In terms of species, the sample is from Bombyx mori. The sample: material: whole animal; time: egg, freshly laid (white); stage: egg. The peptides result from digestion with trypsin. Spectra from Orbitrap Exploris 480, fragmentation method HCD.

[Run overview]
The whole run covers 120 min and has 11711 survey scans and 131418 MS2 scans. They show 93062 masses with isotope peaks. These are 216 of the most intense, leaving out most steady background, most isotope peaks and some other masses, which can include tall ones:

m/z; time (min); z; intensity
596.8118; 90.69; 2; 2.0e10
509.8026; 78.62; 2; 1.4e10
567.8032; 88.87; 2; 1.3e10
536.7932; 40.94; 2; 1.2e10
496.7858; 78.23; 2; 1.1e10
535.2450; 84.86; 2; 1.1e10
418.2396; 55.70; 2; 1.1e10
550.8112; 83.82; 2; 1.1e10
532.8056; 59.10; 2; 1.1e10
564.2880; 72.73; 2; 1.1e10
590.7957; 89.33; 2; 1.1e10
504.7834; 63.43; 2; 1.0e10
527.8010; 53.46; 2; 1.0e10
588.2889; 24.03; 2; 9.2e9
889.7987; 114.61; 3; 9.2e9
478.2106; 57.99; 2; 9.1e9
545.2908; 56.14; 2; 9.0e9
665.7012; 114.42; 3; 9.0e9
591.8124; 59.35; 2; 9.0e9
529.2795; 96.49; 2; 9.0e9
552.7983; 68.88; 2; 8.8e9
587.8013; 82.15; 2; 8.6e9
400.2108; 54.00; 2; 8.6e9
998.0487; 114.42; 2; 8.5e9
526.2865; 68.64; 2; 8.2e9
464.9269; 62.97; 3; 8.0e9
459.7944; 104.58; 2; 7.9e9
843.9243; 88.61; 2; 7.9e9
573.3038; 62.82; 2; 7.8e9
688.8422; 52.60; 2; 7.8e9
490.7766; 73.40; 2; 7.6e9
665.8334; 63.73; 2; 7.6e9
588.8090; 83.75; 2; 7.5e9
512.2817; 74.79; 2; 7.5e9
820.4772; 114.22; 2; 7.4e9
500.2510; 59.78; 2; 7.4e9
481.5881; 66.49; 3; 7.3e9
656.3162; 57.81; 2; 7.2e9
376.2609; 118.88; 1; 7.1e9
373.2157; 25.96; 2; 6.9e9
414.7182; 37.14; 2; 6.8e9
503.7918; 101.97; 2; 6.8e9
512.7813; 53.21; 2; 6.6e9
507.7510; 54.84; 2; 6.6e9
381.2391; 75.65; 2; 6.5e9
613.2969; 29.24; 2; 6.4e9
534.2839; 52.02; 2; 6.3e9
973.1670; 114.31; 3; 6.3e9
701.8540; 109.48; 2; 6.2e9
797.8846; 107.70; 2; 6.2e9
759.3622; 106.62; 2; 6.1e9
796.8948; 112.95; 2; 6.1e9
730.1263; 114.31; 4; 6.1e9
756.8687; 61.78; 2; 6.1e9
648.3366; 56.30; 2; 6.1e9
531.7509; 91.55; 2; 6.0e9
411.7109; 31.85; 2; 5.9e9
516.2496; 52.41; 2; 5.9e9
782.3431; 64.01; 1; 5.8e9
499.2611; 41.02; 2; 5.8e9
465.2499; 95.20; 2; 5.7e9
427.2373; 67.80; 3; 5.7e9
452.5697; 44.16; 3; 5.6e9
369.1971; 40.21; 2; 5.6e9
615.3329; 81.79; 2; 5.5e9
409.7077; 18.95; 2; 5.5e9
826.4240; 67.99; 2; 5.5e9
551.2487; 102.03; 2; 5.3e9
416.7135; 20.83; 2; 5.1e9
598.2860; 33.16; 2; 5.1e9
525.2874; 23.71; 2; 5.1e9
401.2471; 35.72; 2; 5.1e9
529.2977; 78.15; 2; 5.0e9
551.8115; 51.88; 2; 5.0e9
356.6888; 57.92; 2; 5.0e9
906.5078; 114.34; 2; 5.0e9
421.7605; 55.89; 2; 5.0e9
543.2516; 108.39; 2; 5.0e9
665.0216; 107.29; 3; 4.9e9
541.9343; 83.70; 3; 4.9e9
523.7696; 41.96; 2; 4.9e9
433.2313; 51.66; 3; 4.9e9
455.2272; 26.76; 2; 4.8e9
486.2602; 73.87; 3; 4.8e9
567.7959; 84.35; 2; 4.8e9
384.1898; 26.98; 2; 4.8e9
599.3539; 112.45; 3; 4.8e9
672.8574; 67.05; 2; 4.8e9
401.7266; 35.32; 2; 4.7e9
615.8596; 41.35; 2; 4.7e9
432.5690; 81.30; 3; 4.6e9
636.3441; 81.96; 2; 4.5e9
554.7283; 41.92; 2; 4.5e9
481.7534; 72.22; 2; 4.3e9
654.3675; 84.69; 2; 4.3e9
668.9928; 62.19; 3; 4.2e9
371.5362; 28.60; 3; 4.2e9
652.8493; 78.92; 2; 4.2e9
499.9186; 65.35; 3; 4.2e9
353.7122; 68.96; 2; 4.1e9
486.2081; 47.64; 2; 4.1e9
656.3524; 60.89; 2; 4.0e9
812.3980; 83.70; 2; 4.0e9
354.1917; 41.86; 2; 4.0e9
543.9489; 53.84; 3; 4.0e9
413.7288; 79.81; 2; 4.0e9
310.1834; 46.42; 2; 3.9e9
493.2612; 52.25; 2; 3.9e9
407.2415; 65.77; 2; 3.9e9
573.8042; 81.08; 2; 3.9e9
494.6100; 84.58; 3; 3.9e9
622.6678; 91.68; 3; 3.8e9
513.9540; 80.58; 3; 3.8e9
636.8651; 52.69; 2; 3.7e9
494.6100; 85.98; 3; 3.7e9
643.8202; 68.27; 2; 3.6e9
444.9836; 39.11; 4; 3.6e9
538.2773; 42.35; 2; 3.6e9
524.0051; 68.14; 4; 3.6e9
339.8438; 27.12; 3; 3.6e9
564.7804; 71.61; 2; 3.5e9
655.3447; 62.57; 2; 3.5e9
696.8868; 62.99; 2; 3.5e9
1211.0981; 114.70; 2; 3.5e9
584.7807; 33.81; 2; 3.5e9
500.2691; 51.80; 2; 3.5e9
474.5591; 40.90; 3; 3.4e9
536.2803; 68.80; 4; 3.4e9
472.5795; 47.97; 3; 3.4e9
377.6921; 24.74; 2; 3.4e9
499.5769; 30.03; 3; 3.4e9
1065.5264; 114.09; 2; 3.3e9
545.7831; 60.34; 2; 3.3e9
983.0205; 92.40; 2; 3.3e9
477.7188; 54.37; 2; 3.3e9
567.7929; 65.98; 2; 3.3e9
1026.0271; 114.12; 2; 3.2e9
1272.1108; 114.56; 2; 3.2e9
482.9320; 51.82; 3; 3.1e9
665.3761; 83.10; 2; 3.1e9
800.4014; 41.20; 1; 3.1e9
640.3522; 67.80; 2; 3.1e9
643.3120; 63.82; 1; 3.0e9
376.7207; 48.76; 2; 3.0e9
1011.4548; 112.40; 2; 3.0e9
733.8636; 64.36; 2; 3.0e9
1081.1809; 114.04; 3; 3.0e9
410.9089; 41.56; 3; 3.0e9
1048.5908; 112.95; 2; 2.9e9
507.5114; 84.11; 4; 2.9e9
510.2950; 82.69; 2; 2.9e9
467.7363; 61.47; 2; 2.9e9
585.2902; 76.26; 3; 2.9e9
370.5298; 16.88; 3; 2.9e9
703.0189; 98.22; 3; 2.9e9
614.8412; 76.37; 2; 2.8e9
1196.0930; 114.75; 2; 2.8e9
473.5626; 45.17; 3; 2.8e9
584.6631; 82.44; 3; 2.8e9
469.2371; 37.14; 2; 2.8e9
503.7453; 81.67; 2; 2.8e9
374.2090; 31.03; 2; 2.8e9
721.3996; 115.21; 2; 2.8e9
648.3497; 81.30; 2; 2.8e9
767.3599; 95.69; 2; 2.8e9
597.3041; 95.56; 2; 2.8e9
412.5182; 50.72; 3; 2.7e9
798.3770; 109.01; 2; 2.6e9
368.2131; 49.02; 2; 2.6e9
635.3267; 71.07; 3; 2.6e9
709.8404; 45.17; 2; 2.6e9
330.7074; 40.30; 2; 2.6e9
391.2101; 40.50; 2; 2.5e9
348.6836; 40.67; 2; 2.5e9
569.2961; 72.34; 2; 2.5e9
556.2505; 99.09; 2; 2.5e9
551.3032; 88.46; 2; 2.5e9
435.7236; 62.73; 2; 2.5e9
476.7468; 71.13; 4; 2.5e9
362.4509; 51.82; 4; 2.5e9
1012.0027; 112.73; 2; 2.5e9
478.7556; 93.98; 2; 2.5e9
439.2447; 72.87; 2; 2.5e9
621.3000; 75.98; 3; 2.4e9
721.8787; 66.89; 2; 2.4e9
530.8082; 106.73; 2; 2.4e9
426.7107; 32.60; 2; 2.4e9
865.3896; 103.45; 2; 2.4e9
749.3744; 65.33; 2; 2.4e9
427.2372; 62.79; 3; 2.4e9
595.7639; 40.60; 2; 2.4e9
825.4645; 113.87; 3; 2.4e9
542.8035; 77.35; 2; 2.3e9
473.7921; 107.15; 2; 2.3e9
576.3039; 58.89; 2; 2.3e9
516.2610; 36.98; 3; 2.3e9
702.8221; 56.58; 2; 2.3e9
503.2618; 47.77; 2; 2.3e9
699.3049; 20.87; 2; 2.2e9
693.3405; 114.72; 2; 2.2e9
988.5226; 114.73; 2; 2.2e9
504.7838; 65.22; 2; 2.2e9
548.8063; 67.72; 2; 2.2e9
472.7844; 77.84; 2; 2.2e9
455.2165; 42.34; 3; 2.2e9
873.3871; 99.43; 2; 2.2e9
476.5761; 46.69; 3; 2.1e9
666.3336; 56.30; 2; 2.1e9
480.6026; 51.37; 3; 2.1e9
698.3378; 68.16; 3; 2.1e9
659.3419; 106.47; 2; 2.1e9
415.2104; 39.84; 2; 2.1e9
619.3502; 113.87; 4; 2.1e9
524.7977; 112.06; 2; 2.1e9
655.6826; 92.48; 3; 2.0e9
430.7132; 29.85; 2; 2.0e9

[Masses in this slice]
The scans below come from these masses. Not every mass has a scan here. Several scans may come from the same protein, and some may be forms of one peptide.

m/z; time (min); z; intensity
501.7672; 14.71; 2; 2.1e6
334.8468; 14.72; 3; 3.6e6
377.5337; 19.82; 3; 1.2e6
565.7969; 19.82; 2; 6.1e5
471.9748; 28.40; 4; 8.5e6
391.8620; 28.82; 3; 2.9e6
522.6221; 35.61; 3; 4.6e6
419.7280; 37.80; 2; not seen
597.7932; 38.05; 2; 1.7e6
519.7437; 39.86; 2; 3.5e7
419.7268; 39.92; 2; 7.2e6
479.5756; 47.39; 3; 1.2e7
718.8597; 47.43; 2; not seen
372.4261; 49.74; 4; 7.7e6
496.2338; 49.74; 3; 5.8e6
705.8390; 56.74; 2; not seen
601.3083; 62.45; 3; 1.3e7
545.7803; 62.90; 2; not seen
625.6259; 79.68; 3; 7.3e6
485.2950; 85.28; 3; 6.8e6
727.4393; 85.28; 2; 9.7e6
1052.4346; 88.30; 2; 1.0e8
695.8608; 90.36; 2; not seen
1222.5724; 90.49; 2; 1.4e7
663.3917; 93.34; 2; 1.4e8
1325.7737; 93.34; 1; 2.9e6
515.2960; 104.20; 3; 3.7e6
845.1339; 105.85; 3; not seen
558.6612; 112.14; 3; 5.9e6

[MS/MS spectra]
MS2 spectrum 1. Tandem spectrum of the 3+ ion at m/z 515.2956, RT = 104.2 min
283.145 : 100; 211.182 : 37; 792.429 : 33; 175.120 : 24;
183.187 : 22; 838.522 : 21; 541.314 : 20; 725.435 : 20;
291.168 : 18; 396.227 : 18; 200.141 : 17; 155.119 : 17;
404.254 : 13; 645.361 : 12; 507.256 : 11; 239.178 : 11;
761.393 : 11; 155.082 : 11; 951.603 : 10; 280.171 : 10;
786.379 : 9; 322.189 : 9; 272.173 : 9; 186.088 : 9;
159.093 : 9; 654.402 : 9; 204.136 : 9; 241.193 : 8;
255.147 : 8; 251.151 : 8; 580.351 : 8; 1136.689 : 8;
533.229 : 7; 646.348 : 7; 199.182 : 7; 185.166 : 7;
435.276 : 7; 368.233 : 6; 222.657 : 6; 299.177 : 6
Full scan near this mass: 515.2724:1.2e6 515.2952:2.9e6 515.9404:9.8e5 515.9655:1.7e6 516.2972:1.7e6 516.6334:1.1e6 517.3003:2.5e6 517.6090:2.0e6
Candidates, best first:
1. FYPGQLLAIHISGK - 0.99
Matched peaks: 204.136 (y2); 283.145 (a2); 291.168 (y3); 322.189 (internal AIH); 396.227 (internal PGQL); 404.254 (y4); 435.276 (internal LAIH); 541.314 (y5); 580.351 (internal PGQLLA); 654.402 (y6); 725.435 (y7); 838.522 (y8); 951.603 (y9); 1136.689 (y11)

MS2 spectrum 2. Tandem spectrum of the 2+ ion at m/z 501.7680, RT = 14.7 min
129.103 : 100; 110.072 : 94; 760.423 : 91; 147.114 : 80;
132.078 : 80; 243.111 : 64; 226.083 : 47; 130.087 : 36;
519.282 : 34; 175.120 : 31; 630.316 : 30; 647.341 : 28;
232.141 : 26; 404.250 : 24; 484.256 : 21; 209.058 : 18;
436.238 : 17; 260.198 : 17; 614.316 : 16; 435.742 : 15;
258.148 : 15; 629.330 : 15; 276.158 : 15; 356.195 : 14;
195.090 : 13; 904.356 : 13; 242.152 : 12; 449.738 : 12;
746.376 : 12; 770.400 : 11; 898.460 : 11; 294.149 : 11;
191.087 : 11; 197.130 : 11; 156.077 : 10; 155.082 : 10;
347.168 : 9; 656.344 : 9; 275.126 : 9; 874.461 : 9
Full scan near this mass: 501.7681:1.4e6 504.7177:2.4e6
Candidates, best first:
1. NQLQDKEK - 0.99
Matched peaks: 129.103 (y1-H2O); 130.087 (y1-NH3); 147.114 (y1); 226.083 (b2-NH3); 242.152 (internal QL); 243.111 (b2); 258.148 (y2-H2O); 276.158 (y2); 356.195 (b3); 404.250 (y3); 435.742 (y7-H2O++); 436.238 (y7-NH3++); 484.256 (b4); 519.282 (y4); 629.330 (y5-H2O); 630.316 (y5-NH3); 647.341 (y5); 760.423 (y6)

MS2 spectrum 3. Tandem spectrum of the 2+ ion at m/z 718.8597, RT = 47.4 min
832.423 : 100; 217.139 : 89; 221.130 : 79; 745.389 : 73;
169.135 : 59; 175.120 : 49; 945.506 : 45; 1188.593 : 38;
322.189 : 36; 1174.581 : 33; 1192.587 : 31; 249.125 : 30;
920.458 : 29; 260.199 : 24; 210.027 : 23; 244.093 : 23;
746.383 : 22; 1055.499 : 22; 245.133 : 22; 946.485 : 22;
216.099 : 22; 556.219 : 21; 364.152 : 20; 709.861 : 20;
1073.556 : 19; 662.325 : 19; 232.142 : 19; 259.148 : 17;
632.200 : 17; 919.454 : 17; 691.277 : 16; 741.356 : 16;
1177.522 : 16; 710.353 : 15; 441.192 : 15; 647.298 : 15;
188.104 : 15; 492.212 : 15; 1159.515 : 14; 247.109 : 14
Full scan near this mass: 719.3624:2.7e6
Candidates, best first:
1. TFDQLSPEESKR - 0.99
Matched peaks: 175.120 (y1); 216.099 (internal DQ-CO); 221.130 (a2); 244.093 (internal DQ); 249.125 (b2); 364.152 (b3); 492.212 (b4); 709.861 (precursor-H2O++); 745.389 (y6); 832.423 (y7); 945.506 (y8); 1073.556 (y9); 1188.593 (y10)

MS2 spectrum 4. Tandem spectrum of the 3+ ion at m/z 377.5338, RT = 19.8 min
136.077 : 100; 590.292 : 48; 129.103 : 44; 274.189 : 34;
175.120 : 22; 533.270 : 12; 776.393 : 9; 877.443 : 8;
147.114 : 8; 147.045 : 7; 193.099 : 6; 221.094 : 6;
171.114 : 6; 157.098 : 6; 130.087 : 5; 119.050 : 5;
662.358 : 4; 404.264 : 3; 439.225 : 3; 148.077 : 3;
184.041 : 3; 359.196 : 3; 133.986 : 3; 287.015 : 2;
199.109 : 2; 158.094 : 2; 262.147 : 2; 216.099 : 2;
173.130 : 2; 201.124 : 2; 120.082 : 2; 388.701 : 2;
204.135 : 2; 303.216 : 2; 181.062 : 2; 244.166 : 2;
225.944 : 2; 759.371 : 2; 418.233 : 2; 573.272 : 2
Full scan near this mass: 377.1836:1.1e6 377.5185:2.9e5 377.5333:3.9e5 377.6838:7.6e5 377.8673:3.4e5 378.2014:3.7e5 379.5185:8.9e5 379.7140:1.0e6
Candidates, best first:
1. GVPTNEETKR - 0.99
Matched peaks: 129.103 (a2); 157.098 (b2); 158.094 (y1-NH3); 175.120 (y1); 303.216 (y2); 359.196 (internal ETK); 388.701 (y6++); 404.264 (y3); 439.225 (y7++); 759.371 (y6-NH3); 776.393 (y6); 877.443 (y7)

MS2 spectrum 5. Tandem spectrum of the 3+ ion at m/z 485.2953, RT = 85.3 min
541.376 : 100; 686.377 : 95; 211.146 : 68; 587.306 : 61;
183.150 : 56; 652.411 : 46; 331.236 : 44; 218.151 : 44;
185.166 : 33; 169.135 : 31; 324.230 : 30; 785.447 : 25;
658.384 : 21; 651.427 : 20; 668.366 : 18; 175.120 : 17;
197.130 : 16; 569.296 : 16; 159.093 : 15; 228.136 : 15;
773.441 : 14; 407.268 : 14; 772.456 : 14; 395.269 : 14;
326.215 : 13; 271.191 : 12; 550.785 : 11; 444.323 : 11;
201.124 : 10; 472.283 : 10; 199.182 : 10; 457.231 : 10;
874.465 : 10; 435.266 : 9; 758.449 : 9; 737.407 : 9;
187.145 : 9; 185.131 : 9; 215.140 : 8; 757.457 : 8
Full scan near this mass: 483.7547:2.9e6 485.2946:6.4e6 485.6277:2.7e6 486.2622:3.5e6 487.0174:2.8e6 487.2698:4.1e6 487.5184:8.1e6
Candidates, best first:
1. KTLEDVVQPIIAK - 0.99
Matched peaks: 183.150 (internal PI-CO); 185.131 (internal IA); 187.145 (internal TL-CO); 197.130 (internal TL-H2O); 201.124 (y2-NH3); 211.146 (internal PI); 215.140 (internal TL); 218.151 (y2); 228.136 (internal VQ); 271.191 (y5++); 324.230 (internal PII); 331.236 (y3); 395.269 (internal PIIA); 444.323 (y4); 457.231 (internal LEDV); 472.283 (b4); 541.376 (y5); 569.296 (b5-H2O); 587.306 (b5); 652.411 (y6-NH3); 658.384 (a6); 668.366 (b6-H2O); 686.377 (b6); 785.447 (b7)

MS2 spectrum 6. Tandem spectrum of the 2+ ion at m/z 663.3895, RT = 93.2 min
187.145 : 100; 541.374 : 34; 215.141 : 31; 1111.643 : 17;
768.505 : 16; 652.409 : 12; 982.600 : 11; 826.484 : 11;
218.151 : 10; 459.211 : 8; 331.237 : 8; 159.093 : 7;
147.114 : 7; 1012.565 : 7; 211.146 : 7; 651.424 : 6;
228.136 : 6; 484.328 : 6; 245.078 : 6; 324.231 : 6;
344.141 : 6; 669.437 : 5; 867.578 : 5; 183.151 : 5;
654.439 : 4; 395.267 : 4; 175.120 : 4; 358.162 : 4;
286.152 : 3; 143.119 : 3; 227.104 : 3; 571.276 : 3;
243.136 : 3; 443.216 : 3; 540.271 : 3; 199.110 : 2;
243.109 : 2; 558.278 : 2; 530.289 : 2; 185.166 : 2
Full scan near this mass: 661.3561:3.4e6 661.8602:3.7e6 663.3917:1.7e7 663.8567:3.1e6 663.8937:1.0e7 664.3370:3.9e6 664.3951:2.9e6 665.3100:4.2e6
Relative to scan 5, the neutral mass is about 128.10 Da lighter. The peaks in common include scan 5's y2, y3 and y5. Shifted by that mass: that scan's b5 to 459.211 (b4 here), b6 to 558.278 (b5 here).
Candidates, best first:
1. TLEDVVQPIIAK - 0.99
Matched peaks: 147.114 (y1); 183.151 (internal PI-CO); 187.145 (a2); 211.146 (internal PI); 215.141 (b2); 218.151 (y2); 228.136 (internal VQ); 243.136 (internal LE); 245.078 (internal ED); 324.231 (internal PII); 331.237 (y3); 358.162 (internal LED); 395.267 (internal PIIA); 443.216 (internal EDVV); 459.211 (b4); 530.289 (a5); 540.271 (b5-H2O); 541.374 (y5); 558.278 (b5); 652.409 (y6-NH3); 669.437 (y6); 768.505 (y7); 867.578 (y8); 982.600 (y9); 1111.643 (y10)
Likely co-fragmented peptide: GGAGAWGDAVPVLR, charge 2, m/z 663.35; its peaks: 175.120 (y1); 243.109 (b4); 484.328 (y4); 654.439 (y6); 826.484 (y8); 1012.565 (y9)

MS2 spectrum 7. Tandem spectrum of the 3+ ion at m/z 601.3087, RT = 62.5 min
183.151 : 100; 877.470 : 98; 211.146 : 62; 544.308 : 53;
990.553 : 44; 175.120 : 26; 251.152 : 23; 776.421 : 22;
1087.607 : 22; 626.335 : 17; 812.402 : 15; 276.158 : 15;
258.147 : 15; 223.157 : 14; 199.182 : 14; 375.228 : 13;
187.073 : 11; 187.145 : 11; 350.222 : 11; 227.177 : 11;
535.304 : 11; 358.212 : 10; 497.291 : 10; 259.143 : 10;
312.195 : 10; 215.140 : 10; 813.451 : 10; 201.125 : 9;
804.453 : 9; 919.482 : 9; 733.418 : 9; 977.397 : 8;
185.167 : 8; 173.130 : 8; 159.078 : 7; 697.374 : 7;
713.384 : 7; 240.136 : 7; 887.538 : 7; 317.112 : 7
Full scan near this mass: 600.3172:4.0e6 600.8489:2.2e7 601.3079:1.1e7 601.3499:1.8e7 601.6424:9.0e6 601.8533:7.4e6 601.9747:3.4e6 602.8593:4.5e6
Candidates, best first:
1. HLVFEADADADEKLTK - 0.99
Matched peaks: 223.157 (a2); 251.152 (b2); 350.222 (b3); 497.291 (b4); 626.335 (b5); 697.374 (b6); 733.418 (y6); 804.453 (y7); 812.402 (b7); 919.482 (y8)
Likely co-fragmented peptide: IPITSNSIVEK, charge 2, m/z 600.85; its peaks: 211.146 (b2); 276.158 (y2); 375.228 (y3); 776.421 (y7); 877.470 (y8); 990.553 (y9); 1087.607 (y10)

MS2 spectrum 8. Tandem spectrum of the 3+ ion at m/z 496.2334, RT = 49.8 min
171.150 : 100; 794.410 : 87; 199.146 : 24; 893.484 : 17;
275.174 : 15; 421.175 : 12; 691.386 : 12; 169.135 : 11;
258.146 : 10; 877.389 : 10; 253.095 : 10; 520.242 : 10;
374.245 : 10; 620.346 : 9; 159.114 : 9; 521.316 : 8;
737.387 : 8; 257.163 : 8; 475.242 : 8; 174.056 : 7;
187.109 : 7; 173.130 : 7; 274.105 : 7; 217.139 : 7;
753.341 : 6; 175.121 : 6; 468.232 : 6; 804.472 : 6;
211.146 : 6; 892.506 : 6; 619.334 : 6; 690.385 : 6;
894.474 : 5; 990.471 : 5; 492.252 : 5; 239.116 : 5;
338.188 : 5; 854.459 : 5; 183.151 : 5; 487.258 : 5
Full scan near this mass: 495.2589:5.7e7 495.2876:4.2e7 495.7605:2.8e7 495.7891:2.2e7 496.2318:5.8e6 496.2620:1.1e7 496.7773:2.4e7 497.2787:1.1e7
Candidates, best first:
1. LMDHLSDAEHYR - 0.90
Matched peaks: 175.121 (y1); 217.139 (a2); 338.188 (y2); 475.242 (y3); 877.389 (y7); 990.471 (y8)
Likely co-fragmented peptide: VVGSEFVQK, charge 2, m/z 496.78; its peaks: 199.146 (b2); 275.174 (y2); 374.245 (y3); 521.316 (y4); 737.387 (y6); 794.410 (y7); 893.484 (y8)

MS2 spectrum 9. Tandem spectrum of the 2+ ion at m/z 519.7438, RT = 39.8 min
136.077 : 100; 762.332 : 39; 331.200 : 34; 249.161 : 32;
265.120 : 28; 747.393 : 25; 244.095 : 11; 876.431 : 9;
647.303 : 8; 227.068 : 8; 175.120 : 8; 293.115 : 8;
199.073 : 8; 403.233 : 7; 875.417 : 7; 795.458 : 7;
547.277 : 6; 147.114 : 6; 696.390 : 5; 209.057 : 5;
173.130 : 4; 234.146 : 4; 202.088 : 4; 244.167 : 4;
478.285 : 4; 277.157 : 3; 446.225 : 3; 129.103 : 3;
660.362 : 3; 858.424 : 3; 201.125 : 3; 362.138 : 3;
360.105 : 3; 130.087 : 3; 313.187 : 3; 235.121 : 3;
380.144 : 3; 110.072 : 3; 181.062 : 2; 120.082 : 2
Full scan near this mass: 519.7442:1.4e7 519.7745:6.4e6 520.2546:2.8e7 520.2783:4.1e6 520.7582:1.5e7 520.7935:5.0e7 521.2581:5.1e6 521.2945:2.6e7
Candidates, best first:
1. YIDEDVER - 0.99
Matched peaks: 136.077 (immonium Y); 175.120 (y1); 249.161 (a2); 277.157 (b2); 360.105 (internal DED); 403.233 (y3); 647.303 (y5); 762.332 (y6); 875.417 (y7)
Likely co-fragmented peptide: YESLTDPSK, charge 2, m/z 520.26; its peaks: 147.114 (y1); 234.146 (y2); 293.115 (b2); 331.200 (y3); 446.225 (y4); 547.277 (y5); 660.362 (y6); 747.393 (y7); 876.431 (y8)

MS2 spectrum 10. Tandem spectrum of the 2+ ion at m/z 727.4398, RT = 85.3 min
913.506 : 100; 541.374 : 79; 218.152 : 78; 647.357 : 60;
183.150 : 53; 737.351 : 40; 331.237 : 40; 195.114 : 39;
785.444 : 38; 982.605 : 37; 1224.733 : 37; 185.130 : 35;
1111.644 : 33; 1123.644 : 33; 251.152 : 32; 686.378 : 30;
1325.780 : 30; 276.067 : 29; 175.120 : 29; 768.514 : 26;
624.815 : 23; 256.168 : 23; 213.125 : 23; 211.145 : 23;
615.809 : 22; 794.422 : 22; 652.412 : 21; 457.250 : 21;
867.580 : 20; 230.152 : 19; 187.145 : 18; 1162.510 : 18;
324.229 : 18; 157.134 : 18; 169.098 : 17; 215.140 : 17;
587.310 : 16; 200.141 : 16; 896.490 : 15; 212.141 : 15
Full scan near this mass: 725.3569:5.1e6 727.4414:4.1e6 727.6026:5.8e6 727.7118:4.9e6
Same neutral mass as scan 5, in a different charge state and at about the same time. Shared peaks include that scan's b5, b6, b7, y2, y3 and y5.
Candidates, best first:
1. KTLEDVVQPIIAK - 0.99
Matched peaks: 157.134 (internal IA-CO); 183.150 (internal PI-CO); 185.130 (internal IA); 187.145 (internal TL-CO); 200.141 (y2-H2O); 211.145 (internal PI); 212.141 (b2-H2O); 213.125 (b2-NH3); 215.140 (internal TL); 218.152 (y2); 230.152 (b2); 324.229 (internal PII); 331.237 (y3); 541.374 (y5); 587.310 (b5); 652.412 (y6-NH3); 686.378 (b6); 785.444 (b7); 867.580 (y8); 913.506 (b8); 982.605 (y9); 1111.644 (y10); 1123.644 (b10); 1224.733 (y11); 1325.780 (y12)

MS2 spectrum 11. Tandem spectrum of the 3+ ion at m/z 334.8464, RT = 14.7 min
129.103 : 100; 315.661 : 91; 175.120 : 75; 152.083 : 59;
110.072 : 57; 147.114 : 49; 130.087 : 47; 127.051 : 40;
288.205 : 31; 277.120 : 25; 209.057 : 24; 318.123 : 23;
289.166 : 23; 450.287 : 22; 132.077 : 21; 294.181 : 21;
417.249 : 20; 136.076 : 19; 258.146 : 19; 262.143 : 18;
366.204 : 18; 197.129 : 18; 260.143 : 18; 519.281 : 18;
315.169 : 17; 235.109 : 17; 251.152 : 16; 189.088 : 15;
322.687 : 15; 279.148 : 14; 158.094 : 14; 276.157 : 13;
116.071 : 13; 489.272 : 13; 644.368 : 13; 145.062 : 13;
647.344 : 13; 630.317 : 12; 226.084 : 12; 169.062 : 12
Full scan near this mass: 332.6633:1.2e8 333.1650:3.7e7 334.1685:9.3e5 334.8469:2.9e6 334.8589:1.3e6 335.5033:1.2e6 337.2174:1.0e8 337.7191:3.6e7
The same neutral mass as scan 2, in a different charge state and at about the same time. The peaks in common include scan 2's y1, y2, y4 and y5.
Candidates, best first:
1. NQLQDKEK - 0.99
Matched peaks: 129.103 (y1-H2O); 130.087 (y1-NH3); 147.114 (y1); 226.084 (b2-NH3); 258.146 (y2-H2O); 260.143 (y4++); 276.157 (y2); 315.169 (y5-H2O++); 315.661 (y5-NH3++); 519.281 (y4); 630.317 (y5-NH3); 647.344 (y5)

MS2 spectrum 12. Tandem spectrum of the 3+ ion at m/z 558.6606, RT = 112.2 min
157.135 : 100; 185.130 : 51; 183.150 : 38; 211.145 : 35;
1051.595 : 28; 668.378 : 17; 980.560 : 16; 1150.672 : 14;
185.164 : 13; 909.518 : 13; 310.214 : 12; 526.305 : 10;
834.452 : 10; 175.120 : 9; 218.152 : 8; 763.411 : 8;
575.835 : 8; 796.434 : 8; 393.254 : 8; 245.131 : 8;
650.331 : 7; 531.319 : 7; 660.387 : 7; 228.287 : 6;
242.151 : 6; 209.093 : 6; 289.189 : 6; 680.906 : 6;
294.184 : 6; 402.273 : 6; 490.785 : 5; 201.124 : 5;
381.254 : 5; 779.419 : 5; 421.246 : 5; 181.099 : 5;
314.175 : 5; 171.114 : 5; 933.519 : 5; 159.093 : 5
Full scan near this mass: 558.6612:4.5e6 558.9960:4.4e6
Candidates, best first:
1. ALEPLVAALQHELAAK - 0.99
Matched peaks: 157.135 (a2); 171.114 (internal VA); 183.150 (internal PL-CO); 185.130 (b2); 201.124 (y2-NH3); 211.145 (internal PL); 218.152 (y2); 242.151 (internal LQ); 289.189 (y3); 310.214 (internal PLV); 314.175 (b3); 381.254 (internal PLVA); 402.273 (y4); 490.785 (y9++); 526.305 (y10++); 531.319 (y5); 575.835 (y11++); 668.378 (y6); 680.906 (y13++); 779.419 (y7-NH3); 796.434 (y7); 909.518 (y8); 980.560 (y9); 1051.595 (y10); 1150.672 (y11)

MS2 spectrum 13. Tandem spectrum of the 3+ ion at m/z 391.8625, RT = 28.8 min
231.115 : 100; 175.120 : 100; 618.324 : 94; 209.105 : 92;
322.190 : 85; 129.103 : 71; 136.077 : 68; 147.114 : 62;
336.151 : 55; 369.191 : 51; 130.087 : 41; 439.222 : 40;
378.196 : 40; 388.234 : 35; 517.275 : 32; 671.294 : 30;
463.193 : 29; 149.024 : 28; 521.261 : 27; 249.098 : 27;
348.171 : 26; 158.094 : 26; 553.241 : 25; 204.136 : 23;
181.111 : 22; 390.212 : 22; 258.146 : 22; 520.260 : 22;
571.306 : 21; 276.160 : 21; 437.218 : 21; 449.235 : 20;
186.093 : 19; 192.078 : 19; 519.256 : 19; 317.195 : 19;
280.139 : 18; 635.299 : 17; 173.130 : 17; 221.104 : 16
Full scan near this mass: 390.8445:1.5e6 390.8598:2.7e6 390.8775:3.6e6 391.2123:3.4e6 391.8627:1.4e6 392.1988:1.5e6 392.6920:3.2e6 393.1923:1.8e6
Candidates, best first:
1. EFAAHTEAAAR - 0.99
Matched peaks: 158.094 (y1-NH3); 175.120 (y1); 317.195 (y3); 369.191 (y7-H2O++); 378.196 (y7++); 388.234 (y4); 449.235 (y9++); 517.275 (y5); 618.324 (y6)

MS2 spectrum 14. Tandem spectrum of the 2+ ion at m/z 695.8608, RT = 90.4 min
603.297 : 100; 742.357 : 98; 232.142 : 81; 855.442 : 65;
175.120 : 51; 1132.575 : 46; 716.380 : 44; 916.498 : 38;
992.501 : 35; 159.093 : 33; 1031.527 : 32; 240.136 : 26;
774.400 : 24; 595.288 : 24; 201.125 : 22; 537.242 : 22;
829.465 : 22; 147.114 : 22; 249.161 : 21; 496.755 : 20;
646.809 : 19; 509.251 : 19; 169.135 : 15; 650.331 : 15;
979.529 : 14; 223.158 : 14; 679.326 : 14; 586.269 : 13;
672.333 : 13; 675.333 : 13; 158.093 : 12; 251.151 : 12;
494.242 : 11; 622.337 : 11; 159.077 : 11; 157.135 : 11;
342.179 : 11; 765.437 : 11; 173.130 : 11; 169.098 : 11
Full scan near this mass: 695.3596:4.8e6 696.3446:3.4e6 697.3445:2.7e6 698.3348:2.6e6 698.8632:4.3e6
Candidates, best first:
1. ASVTDSLLPAMER with an M+1 precursor - 0.99
Matched peaks: 158.093 (y1-NH3); 159.077 (b2); 175.120 (y1); 240.136 (b3-H2O); 586.269 (y5-NH3); 603.297 (y5); 716.380 (y6); 829.465 (y7); 916.498 (y8); 1031.527 (y9); 1132.575 (y10)

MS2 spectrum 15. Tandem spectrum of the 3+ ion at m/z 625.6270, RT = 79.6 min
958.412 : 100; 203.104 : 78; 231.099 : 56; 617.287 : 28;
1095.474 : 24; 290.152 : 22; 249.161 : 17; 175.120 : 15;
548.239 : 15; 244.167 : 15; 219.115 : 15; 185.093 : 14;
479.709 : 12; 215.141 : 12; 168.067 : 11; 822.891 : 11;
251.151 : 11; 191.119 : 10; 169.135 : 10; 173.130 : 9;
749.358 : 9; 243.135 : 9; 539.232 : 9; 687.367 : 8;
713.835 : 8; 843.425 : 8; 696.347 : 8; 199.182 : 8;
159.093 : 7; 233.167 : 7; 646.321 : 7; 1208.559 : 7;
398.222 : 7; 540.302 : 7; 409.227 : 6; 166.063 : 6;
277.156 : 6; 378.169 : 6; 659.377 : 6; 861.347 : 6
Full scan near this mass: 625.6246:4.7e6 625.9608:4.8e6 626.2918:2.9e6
Candidates, best first:
1. TEFAAFLHPEDHSSMR - 0.99
Matched peaks: 175.120 (y1); 191.119 (internal FA-CO); 203.104 (a2); 219.115 (internal FA); 231.099 (b2); 251.151 (internal LH); 290.152 (internal FAA); 378.169 (b3); 398.222 (internal FLH); 479.709 (y8++); 539.232 (y9-H2O++); 548.239 (y9++); 617.287 (y5); 713.835 (y12++); 749.358 (y13++); 822.891 (y14++); 958.412 (y8); 1095.474 (y9); 1208.559 (y10)

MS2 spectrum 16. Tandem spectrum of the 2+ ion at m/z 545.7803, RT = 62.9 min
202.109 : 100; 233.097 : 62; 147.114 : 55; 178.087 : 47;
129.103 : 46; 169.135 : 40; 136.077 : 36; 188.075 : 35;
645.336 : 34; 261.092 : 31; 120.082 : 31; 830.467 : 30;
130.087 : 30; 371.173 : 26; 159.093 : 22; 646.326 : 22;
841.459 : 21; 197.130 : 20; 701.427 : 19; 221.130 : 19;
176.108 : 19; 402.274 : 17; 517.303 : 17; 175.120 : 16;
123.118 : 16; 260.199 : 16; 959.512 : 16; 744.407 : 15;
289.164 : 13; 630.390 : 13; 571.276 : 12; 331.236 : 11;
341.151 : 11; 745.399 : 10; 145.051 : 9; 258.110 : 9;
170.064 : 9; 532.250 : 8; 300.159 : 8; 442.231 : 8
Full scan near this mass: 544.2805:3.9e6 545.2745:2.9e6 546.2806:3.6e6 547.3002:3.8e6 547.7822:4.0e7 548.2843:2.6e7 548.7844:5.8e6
Candidates, best first:
1. MEEALDAAIK - 0.99
Matched peaks: 129.103 (y1-H2O); 130.087 (y1-NH3); 147.114 (y1); 233.097 (a2); 258.110 (internal DAA); 260.199 (y2); 261.092 (b2); 300.159 (internal ALD); 331.236 (y3); 402.274 (y4); 517.303 (y5); 630.390 (y6); 701.427 (y7); 830.467 (y8); 959.512 (y9)

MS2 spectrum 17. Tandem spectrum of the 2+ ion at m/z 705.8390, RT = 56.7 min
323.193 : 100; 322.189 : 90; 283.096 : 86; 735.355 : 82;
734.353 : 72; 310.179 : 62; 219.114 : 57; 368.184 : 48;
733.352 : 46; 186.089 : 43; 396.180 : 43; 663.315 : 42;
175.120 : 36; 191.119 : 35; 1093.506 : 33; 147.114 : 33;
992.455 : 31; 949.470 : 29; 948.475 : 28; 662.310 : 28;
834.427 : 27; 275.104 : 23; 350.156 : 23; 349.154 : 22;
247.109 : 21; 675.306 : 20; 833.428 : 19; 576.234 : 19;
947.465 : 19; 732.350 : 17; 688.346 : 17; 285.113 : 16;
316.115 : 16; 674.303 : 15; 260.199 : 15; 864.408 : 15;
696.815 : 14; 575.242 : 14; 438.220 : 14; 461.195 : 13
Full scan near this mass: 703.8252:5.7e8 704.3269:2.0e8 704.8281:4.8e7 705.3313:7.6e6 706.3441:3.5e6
Candidates, best first:
1. FAVTGADNNTC(cam)IK - 0.99
Matched peaks: 147.114 (y1); 191.119 (a2); 219.114 (b2); 260.199 (y2); 992.455 (y9); 1093.506 (y10)

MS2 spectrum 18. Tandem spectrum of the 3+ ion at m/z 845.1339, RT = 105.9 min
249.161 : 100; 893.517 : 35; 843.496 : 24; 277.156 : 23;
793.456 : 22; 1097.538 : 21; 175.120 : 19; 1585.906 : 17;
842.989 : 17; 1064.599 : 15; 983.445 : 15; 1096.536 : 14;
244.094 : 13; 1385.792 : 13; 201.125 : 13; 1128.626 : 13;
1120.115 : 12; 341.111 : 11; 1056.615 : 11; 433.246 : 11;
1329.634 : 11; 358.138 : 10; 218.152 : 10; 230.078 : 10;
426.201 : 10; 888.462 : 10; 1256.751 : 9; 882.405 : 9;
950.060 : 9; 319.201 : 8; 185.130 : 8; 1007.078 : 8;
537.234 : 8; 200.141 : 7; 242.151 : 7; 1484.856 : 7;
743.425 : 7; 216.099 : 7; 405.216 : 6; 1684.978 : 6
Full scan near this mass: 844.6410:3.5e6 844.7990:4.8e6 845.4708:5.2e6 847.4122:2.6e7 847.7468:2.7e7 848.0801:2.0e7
Candidates, best first: unidentified

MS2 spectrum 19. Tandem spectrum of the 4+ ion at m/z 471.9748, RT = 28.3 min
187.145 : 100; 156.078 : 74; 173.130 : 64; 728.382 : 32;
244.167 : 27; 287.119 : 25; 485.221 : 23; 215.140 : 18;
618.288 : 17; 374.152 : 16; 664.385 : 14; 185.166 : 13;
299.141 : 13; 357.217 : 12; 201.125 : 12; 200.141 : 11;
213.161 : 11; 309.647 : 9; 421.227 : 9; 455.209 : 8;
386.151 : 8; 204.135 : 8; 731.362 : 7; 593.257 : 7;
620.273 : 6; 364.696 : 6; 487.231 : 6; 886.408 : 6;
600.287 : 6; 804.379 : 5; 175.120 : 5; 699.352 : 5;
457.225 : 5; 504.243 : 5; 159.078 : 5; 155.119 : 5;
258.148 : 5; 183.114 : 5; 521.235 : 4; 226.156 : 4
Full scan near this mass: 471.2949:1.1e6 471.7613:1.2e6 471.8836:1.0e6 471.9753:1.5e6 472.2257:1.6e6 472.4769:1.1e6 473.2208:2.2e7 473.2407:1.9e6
Candidates, best first: none found

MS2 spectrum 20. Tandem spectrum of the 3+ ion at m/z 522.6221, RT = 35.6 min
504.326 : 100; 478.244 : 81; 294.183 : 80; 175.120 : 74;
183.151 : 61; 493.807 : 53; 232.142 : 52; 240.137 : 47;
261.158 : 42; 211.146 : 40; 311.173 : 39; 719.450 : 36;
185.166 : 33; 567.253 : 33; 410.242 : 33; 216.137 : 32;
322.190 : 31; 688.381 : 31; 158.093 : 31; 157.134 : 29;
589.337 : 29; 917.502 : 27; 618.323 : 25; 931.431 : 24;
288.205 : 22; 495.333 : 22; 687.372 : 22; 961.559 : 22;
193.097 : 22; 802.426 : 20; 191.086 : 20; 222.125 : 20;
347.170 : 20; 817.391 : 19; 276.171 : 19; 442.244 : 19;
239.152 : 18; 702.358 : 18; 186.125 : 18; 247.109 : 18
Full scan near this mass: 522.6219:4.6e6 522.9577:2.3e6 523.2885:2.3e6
Candidates, best first:
1. KQQGYGGQSKPIFK - 0.90
Matched peaks: 239.152 (b2-H2O); 240.137 (b2-NH3); 276.171 (y2-H2O); 294.183 (y2); 442.244 (b4); 504.326 (y4); 719.450 (y6); 961.559 (y9)

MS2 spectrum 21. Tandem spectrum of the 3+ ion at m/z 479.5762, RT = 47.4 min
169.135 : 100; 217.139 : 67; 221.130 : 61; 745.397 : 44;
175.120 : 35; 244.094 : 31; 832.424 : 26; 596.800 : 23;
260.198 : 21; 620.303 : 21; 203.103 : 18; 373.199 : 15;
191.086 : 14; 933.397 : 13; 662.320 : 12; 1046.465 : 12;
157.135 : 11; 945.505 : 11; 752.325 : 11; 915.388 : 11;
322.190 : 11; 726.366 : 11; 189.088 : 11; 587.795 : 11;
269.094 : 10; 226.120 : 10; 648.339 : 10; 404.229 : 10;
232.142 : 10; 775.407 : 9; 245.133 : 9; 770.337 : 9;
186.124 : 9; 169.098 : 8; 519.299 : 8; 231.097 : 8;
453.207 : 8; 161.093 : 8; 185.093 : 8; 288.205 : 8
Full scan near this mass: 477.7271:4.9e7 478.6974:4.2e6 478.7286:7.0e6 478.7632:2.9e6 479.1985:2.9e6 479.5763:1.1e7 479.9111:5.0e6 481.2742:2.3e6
The same neutral mass as scan 3, in a different charge state and at about the same time. The peaks in common include that scan's y1, y6, y7 and y8.
Candidates, best first:
1. TFDQLSPEESKR - 0.90
Matched peaks: 175.120 (y1); 221.130 (a2); 373.199 (y6++); 519.299 (y4); 648.339 (y5); 745.397 (y6); 832.424 (y7); 945.505 (y8)

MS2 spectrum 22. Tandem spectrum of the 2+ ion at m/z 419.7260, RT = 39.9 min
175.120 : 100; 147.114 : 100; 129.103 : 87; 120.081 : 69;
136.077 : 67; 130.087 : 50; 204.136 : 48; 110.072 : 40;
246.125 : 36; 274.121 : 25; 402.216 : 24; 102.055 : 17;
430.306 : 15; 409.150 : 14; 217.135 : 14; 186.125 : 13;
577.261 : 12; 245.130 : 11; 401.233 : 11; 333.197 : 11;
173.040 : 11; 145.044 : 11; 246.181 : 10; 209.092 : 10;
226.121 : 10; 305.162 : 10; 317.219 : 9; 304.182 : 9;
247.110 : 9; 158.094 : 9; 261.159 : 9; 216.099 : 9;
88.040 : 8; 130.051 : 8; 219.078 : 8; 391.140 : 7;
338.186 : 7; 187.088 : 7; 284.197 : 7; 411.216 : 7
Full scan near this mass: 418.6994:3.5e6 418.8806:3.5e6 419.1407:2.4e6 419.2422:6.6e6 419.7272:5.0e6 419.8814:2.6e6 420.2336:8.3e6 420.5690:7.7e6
Candidates, best first:
1. (ac)-DNHLLGK - 0.75
Matched peaks: 88.040 (immonium D); 110.072 (immonium H); 129.103 (y1-H2O); 130.051 (a1); 130.087 (y1-NH3); 147.114 (y1); 186.125 (y2-H2O); 204.136 (y2); 284.197 (internal LLG); 317.219 (y3); 391.140 (b3-H2O); 409.150 (b3); 411.216 (precursor-NH3++); 430.306 (y4)

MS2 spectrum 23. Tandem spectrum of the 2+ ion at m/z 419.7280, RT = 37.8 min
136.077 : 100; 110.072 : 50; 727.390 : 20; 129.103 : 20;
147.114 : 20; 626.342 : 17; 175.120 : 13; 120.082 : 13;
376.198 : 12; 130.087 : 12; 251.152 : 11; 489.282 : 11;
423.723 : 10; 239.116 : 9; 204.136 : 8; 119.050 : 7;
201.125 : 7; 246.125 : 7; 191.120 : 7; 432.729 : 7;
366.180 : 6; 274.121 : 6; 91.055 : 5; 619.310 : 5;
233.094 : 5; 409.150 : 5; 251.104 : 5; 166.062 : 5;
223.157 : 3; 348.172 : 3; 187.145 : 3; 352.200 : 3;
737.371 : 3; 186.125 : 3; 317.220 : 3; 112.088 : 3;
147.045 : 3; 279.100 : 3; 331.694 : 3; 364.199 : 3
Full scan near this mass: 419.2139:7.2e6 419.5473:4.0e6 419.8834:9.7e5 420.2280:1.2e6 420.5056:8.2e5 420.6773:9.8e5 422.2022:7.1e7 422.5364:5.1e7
Candidates, best first:
1. (ac)-DNHLLGK - 0.45
Matched peaks: 110.072 (immonium H); 129.103 (y1-H2O); 130.087 (y1-NH3); 147.114 (y1); 186.125 (y2-H2O); 204.136 (y2); 317.220 (y3); 409.150 (b3)

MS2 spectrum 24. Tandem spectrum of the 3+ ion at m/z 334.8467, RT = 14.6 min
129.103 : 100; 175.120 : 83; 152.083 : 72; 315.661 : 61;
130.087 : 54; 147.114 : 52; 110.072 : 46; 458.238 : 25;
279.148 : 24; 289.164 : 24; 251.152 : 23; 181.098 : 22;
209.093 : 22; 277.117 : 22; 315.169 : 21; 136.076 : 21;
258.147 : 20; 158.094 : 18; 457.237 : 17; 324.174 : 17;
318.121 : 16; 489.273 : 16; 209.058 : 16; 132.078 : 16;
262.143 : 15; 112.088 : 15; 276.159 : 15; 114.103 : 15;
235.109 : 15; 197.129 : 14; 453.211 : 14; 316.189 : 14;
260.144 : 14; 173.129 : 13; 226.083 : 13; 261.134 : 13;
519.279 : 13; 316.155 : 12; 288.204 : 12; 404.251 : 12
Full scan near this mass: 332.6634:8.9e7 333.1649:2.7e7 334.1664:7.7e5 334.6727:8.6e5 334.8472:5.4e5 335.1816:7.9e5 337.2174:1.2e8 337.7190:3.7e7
The same precursor as scan 11 and at about the same time. Shared peaks include that scan's y1, y2, y4 and y4++.
Candidates, best first:
1. NQLQDKEK - 0.99
Matched peaks: 129.103 (y1-H2O); 130.087 (y1-NH3); 147.114 (y1); 226.083 (b2-NH3); 258.147 (y2-H2O); 260.144 (y4++); 276.159 (y2); 315.169 (y5-H2O++); 315.661 (y5-NH3++); 324.174 (y5++); 404.251 (y3); 519.279 (y4)

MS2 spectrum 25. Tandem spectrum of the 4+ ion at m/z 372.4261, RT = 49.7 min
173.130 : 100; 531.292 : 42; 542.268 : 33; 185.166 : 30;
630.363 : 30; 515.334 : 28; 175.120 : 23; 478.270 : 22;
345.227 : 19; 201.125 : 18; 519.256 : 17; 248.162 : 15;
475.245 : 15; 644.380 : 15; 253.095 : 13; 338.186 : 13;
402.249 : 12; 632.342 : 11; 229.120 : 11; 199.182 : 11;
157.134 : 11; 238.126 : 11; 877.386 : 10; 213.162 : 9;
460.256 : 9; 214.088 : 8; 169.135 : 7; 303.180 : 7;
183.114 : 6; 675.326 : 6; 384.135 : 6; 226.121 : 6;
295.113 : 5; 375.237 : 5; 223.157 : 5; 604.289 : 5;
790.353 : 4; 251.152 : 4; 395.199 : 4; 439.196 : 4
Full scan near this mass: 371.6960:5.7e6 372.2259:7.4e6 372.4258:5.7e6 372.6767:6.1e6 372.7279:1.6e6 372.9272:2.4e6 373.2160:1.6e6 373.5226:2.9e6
Same neutral mass as scan 8, in a different charge state and at about the same time. The peaks in common include that scan's y1, y2, y3 and y7.
Candidates, best first:
1. LMDHLSDAEHYR - 0.90
Matched peaks: 175.120 (y1); 238.126 (y3++); 338.186 (y2); 439.196 (y7++); 475.245 (y3); 604.289 (y4); 675.326 (y5); 790.353 (y6); 877.386 (y7)

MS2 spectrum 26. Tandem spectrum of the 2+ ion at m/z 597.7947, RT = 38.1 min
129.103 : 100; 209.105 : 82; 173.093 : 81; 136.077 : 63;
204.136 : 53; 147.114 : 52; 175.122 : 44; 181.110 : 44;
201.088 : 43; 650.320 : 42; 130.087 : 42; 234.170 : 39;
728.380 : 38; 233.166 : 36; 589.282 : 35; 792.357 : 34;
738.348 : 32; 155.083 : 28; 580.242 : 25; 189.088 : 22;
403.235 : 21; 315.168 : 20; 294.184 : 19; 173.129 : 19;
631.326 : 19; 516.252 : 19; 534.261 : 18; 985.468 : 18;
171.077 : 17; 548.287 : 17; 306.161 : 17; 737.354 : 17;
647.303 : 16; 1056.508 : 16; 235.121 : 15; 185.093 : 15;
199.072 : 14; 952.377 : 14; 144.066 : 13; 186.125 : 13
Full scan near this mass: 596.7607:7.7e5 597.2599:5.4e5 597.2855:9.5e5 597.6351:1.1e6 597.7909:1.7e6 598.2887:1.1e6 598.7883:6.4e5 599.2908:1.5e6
Compared with scan 9, the neutral mass is about 156.10 Da heavier. The peaks in common include that scan's y1, y3 and y5.
Candidates, best first:
1. RYIDEDVER - 0.90
Matched peaks: 136.077 (immonium Y); 175.122 (y1); 403.235 (y3); 548.287 (b4); 589.282 (precursor-NH3++); 647.303 (y5); 792.357 (b6)

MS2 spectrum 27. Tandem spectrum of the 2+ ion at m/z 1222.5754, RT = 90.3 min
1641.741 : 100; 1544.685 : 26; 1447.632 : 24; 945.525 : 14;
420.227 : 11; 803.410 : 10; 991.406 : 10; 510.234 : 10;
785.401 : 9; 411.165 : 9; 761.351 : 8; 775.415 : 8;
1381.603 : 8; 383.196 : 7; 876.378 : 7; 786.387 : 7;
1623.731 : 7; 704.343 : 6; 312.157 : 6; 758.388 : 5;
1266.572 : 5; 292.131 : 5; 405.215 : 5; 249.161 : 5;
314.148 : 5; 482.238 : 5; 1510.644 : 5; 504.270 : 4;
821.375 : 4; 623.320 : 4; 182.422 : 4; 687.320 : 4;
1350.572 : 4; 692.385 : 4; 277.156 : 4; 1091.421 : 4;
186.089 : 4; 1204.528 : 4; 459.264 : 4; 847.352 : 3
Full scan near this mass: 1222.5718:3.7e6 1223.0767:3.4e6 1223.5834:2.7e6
Candidates, best first:
1. LYQGQGGVPPPGAPEDDDFKDEL - 0.90
Matched peaks: 186.089 (internal QG); 249.161 (a2); 277.156 (b2); 292.131 (internal YQ); 314.148 (internal QGQ); 405.215 (b3); 420.227 (internal PPPGA); 504.270 (y4); 687.320 (b7-NH3); 704.343 (b7); 775.415 (a8); 785.401 (b8-H2O); 786.387 (b8-NH3); 803.410 (b8); 821.375 (y15++); 1350.572 (y12); 1447.632 (y13); 1544.685 (y14); 1623.731 (y15-H2O); 1641.741 (y15)

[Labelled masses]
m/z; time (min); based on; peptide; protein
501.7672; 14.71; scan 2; NQLQDKEK; Delta-aminolevulinic acid dehydratase (A0A8R2G9E3)
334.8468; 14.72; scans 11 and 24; NQLQDKEK; Delta-aminolevulinic acid dehydratase (A0A8R2G9E3)
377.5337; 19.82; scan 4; GVPTNEETKR; Reticulocalbin-3 (Q93136)
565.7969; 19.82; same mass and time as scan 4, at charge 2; GVPTNEETKR; Reticulocalbin-3 (Q93136)
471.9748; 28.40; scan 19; unassigned; -
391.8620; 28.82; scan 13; EFAAHTEAAAR; Enhancer of mRNA-decapping protein 4 (A0A8R2LUB9)
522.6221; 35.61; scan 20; KQQGYGGQSKPIFK; RpL36A
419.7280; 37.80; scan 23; (ac)-DNHLLGK (only a guess); Delta-aminolevulinic acid dehydratase (A0A8R2G9E3), if the peptide is right
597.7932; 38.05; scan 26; RYIDEDVER; Reticulocalbin-3 (Q93136)
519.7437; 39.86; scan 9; YIDEDVER; Reticulocalbin-3 (Q93136)
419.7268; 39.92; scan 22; (ac)-DNHLLGK (uncertain); Delta-aminolevulinic acid dehydratase (A0A8R2G9E3), if the peptide is right
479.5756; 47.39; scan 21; TFDQLSPEESKR; Reticulocalbin-3 (Q93136)
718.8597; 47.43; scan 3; TFDQLSPEESKR; Reticulocalbin-3 (Q93136)
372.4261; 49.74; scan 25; LMDHLSDAEHYR; Reticulocalbin-3 (Q93136)
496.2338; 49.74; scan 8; LMDHLSDAEHYR; Reticulocalbin-3 (Q93136)
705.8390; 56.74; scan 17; FAVTGADNNTC(cam)IK; Enhancer of mRNA-decapping protein 4 (A0A8R2LUB9)
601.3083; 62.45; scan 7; HLVFEADADADEKLTK; Reticulocalbin-3 (Q93136)
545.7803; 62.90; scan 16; MEEALDAAIK; Delta-aminolevulinic acid dehydratase (A0A8R2G9E3)
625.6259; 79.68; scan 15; TEFAAFLHPEDHSSMR; Reticulocalbin-3 (Q93136)
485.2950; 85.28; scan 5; KTLEDVVQPIIAK; Delta-aminolevulinic acid dehydratase (A0A8R2G9E3)
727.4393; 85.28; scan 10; KTLEDVVQPIIAK; Delta-aminolevulinic acid dehydratase (A0A8R2G9E3)
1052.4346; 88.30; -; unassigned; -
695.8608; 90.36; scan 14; ASVTDSLLPAMER with an M+1 precursor; Enhancer of mRNA-decapping protein 4 (A0A8R2LUB9)
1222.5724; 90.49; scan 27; LYQGQGGVPPPGAPEDDDFKDEL; Delta-aminolevulinic acid dehydratase (A0A8R2G9E3)
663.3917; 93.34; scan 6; TLEDVVQPIIAK; Delta-aminolevulinic acid dehydratase (A0A8R2G9E3)
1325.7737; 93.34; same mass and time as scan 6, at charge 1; TLEDVVQPIIAK; Delta-aminolevulinic acid dehydratase (A0A8R2G9E3)
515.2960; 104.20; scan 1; FYPGQLLAIHISGK; Enhancer of mRNA-decapping protein 4 (A0A8R2LUB9)
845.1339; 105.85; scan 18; unassigned; -
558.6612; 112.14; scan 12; ALEPLVAALQHELAAK; Enhancer of mRNA-decapping protein 4 (A0A8R2LUB9)

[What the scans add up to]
- Scans 1, 12, 13, 14 and 17: 5 peptides of Enhancer of mRNA-decapping protein 4 (A0A8R2LUB9). These scans cover residues 65-78, 316-328, 782-797, 840-852 and 871-881 of its 1101 residues.
- Scans 2, 5, 6, 10, 11, 16, 24 and 27: 5 peptides of Delta-aminolevulinic acid dehydratase (692373, A0A8R2G9E3). These scans cover residues 878-885, 898-907 and 925-960 of its 960 residues. Scans 22 and 23 may belong here too.
- Scans 3, 4, 7, 8, 9, 15, 21, 25 and 26: 7 peptides of Reticulocalbin-3 (692759, Q93136). These scans cover residues 17-38, 59-70, 102-110, 179-194 and 279-294 of its 322 residues.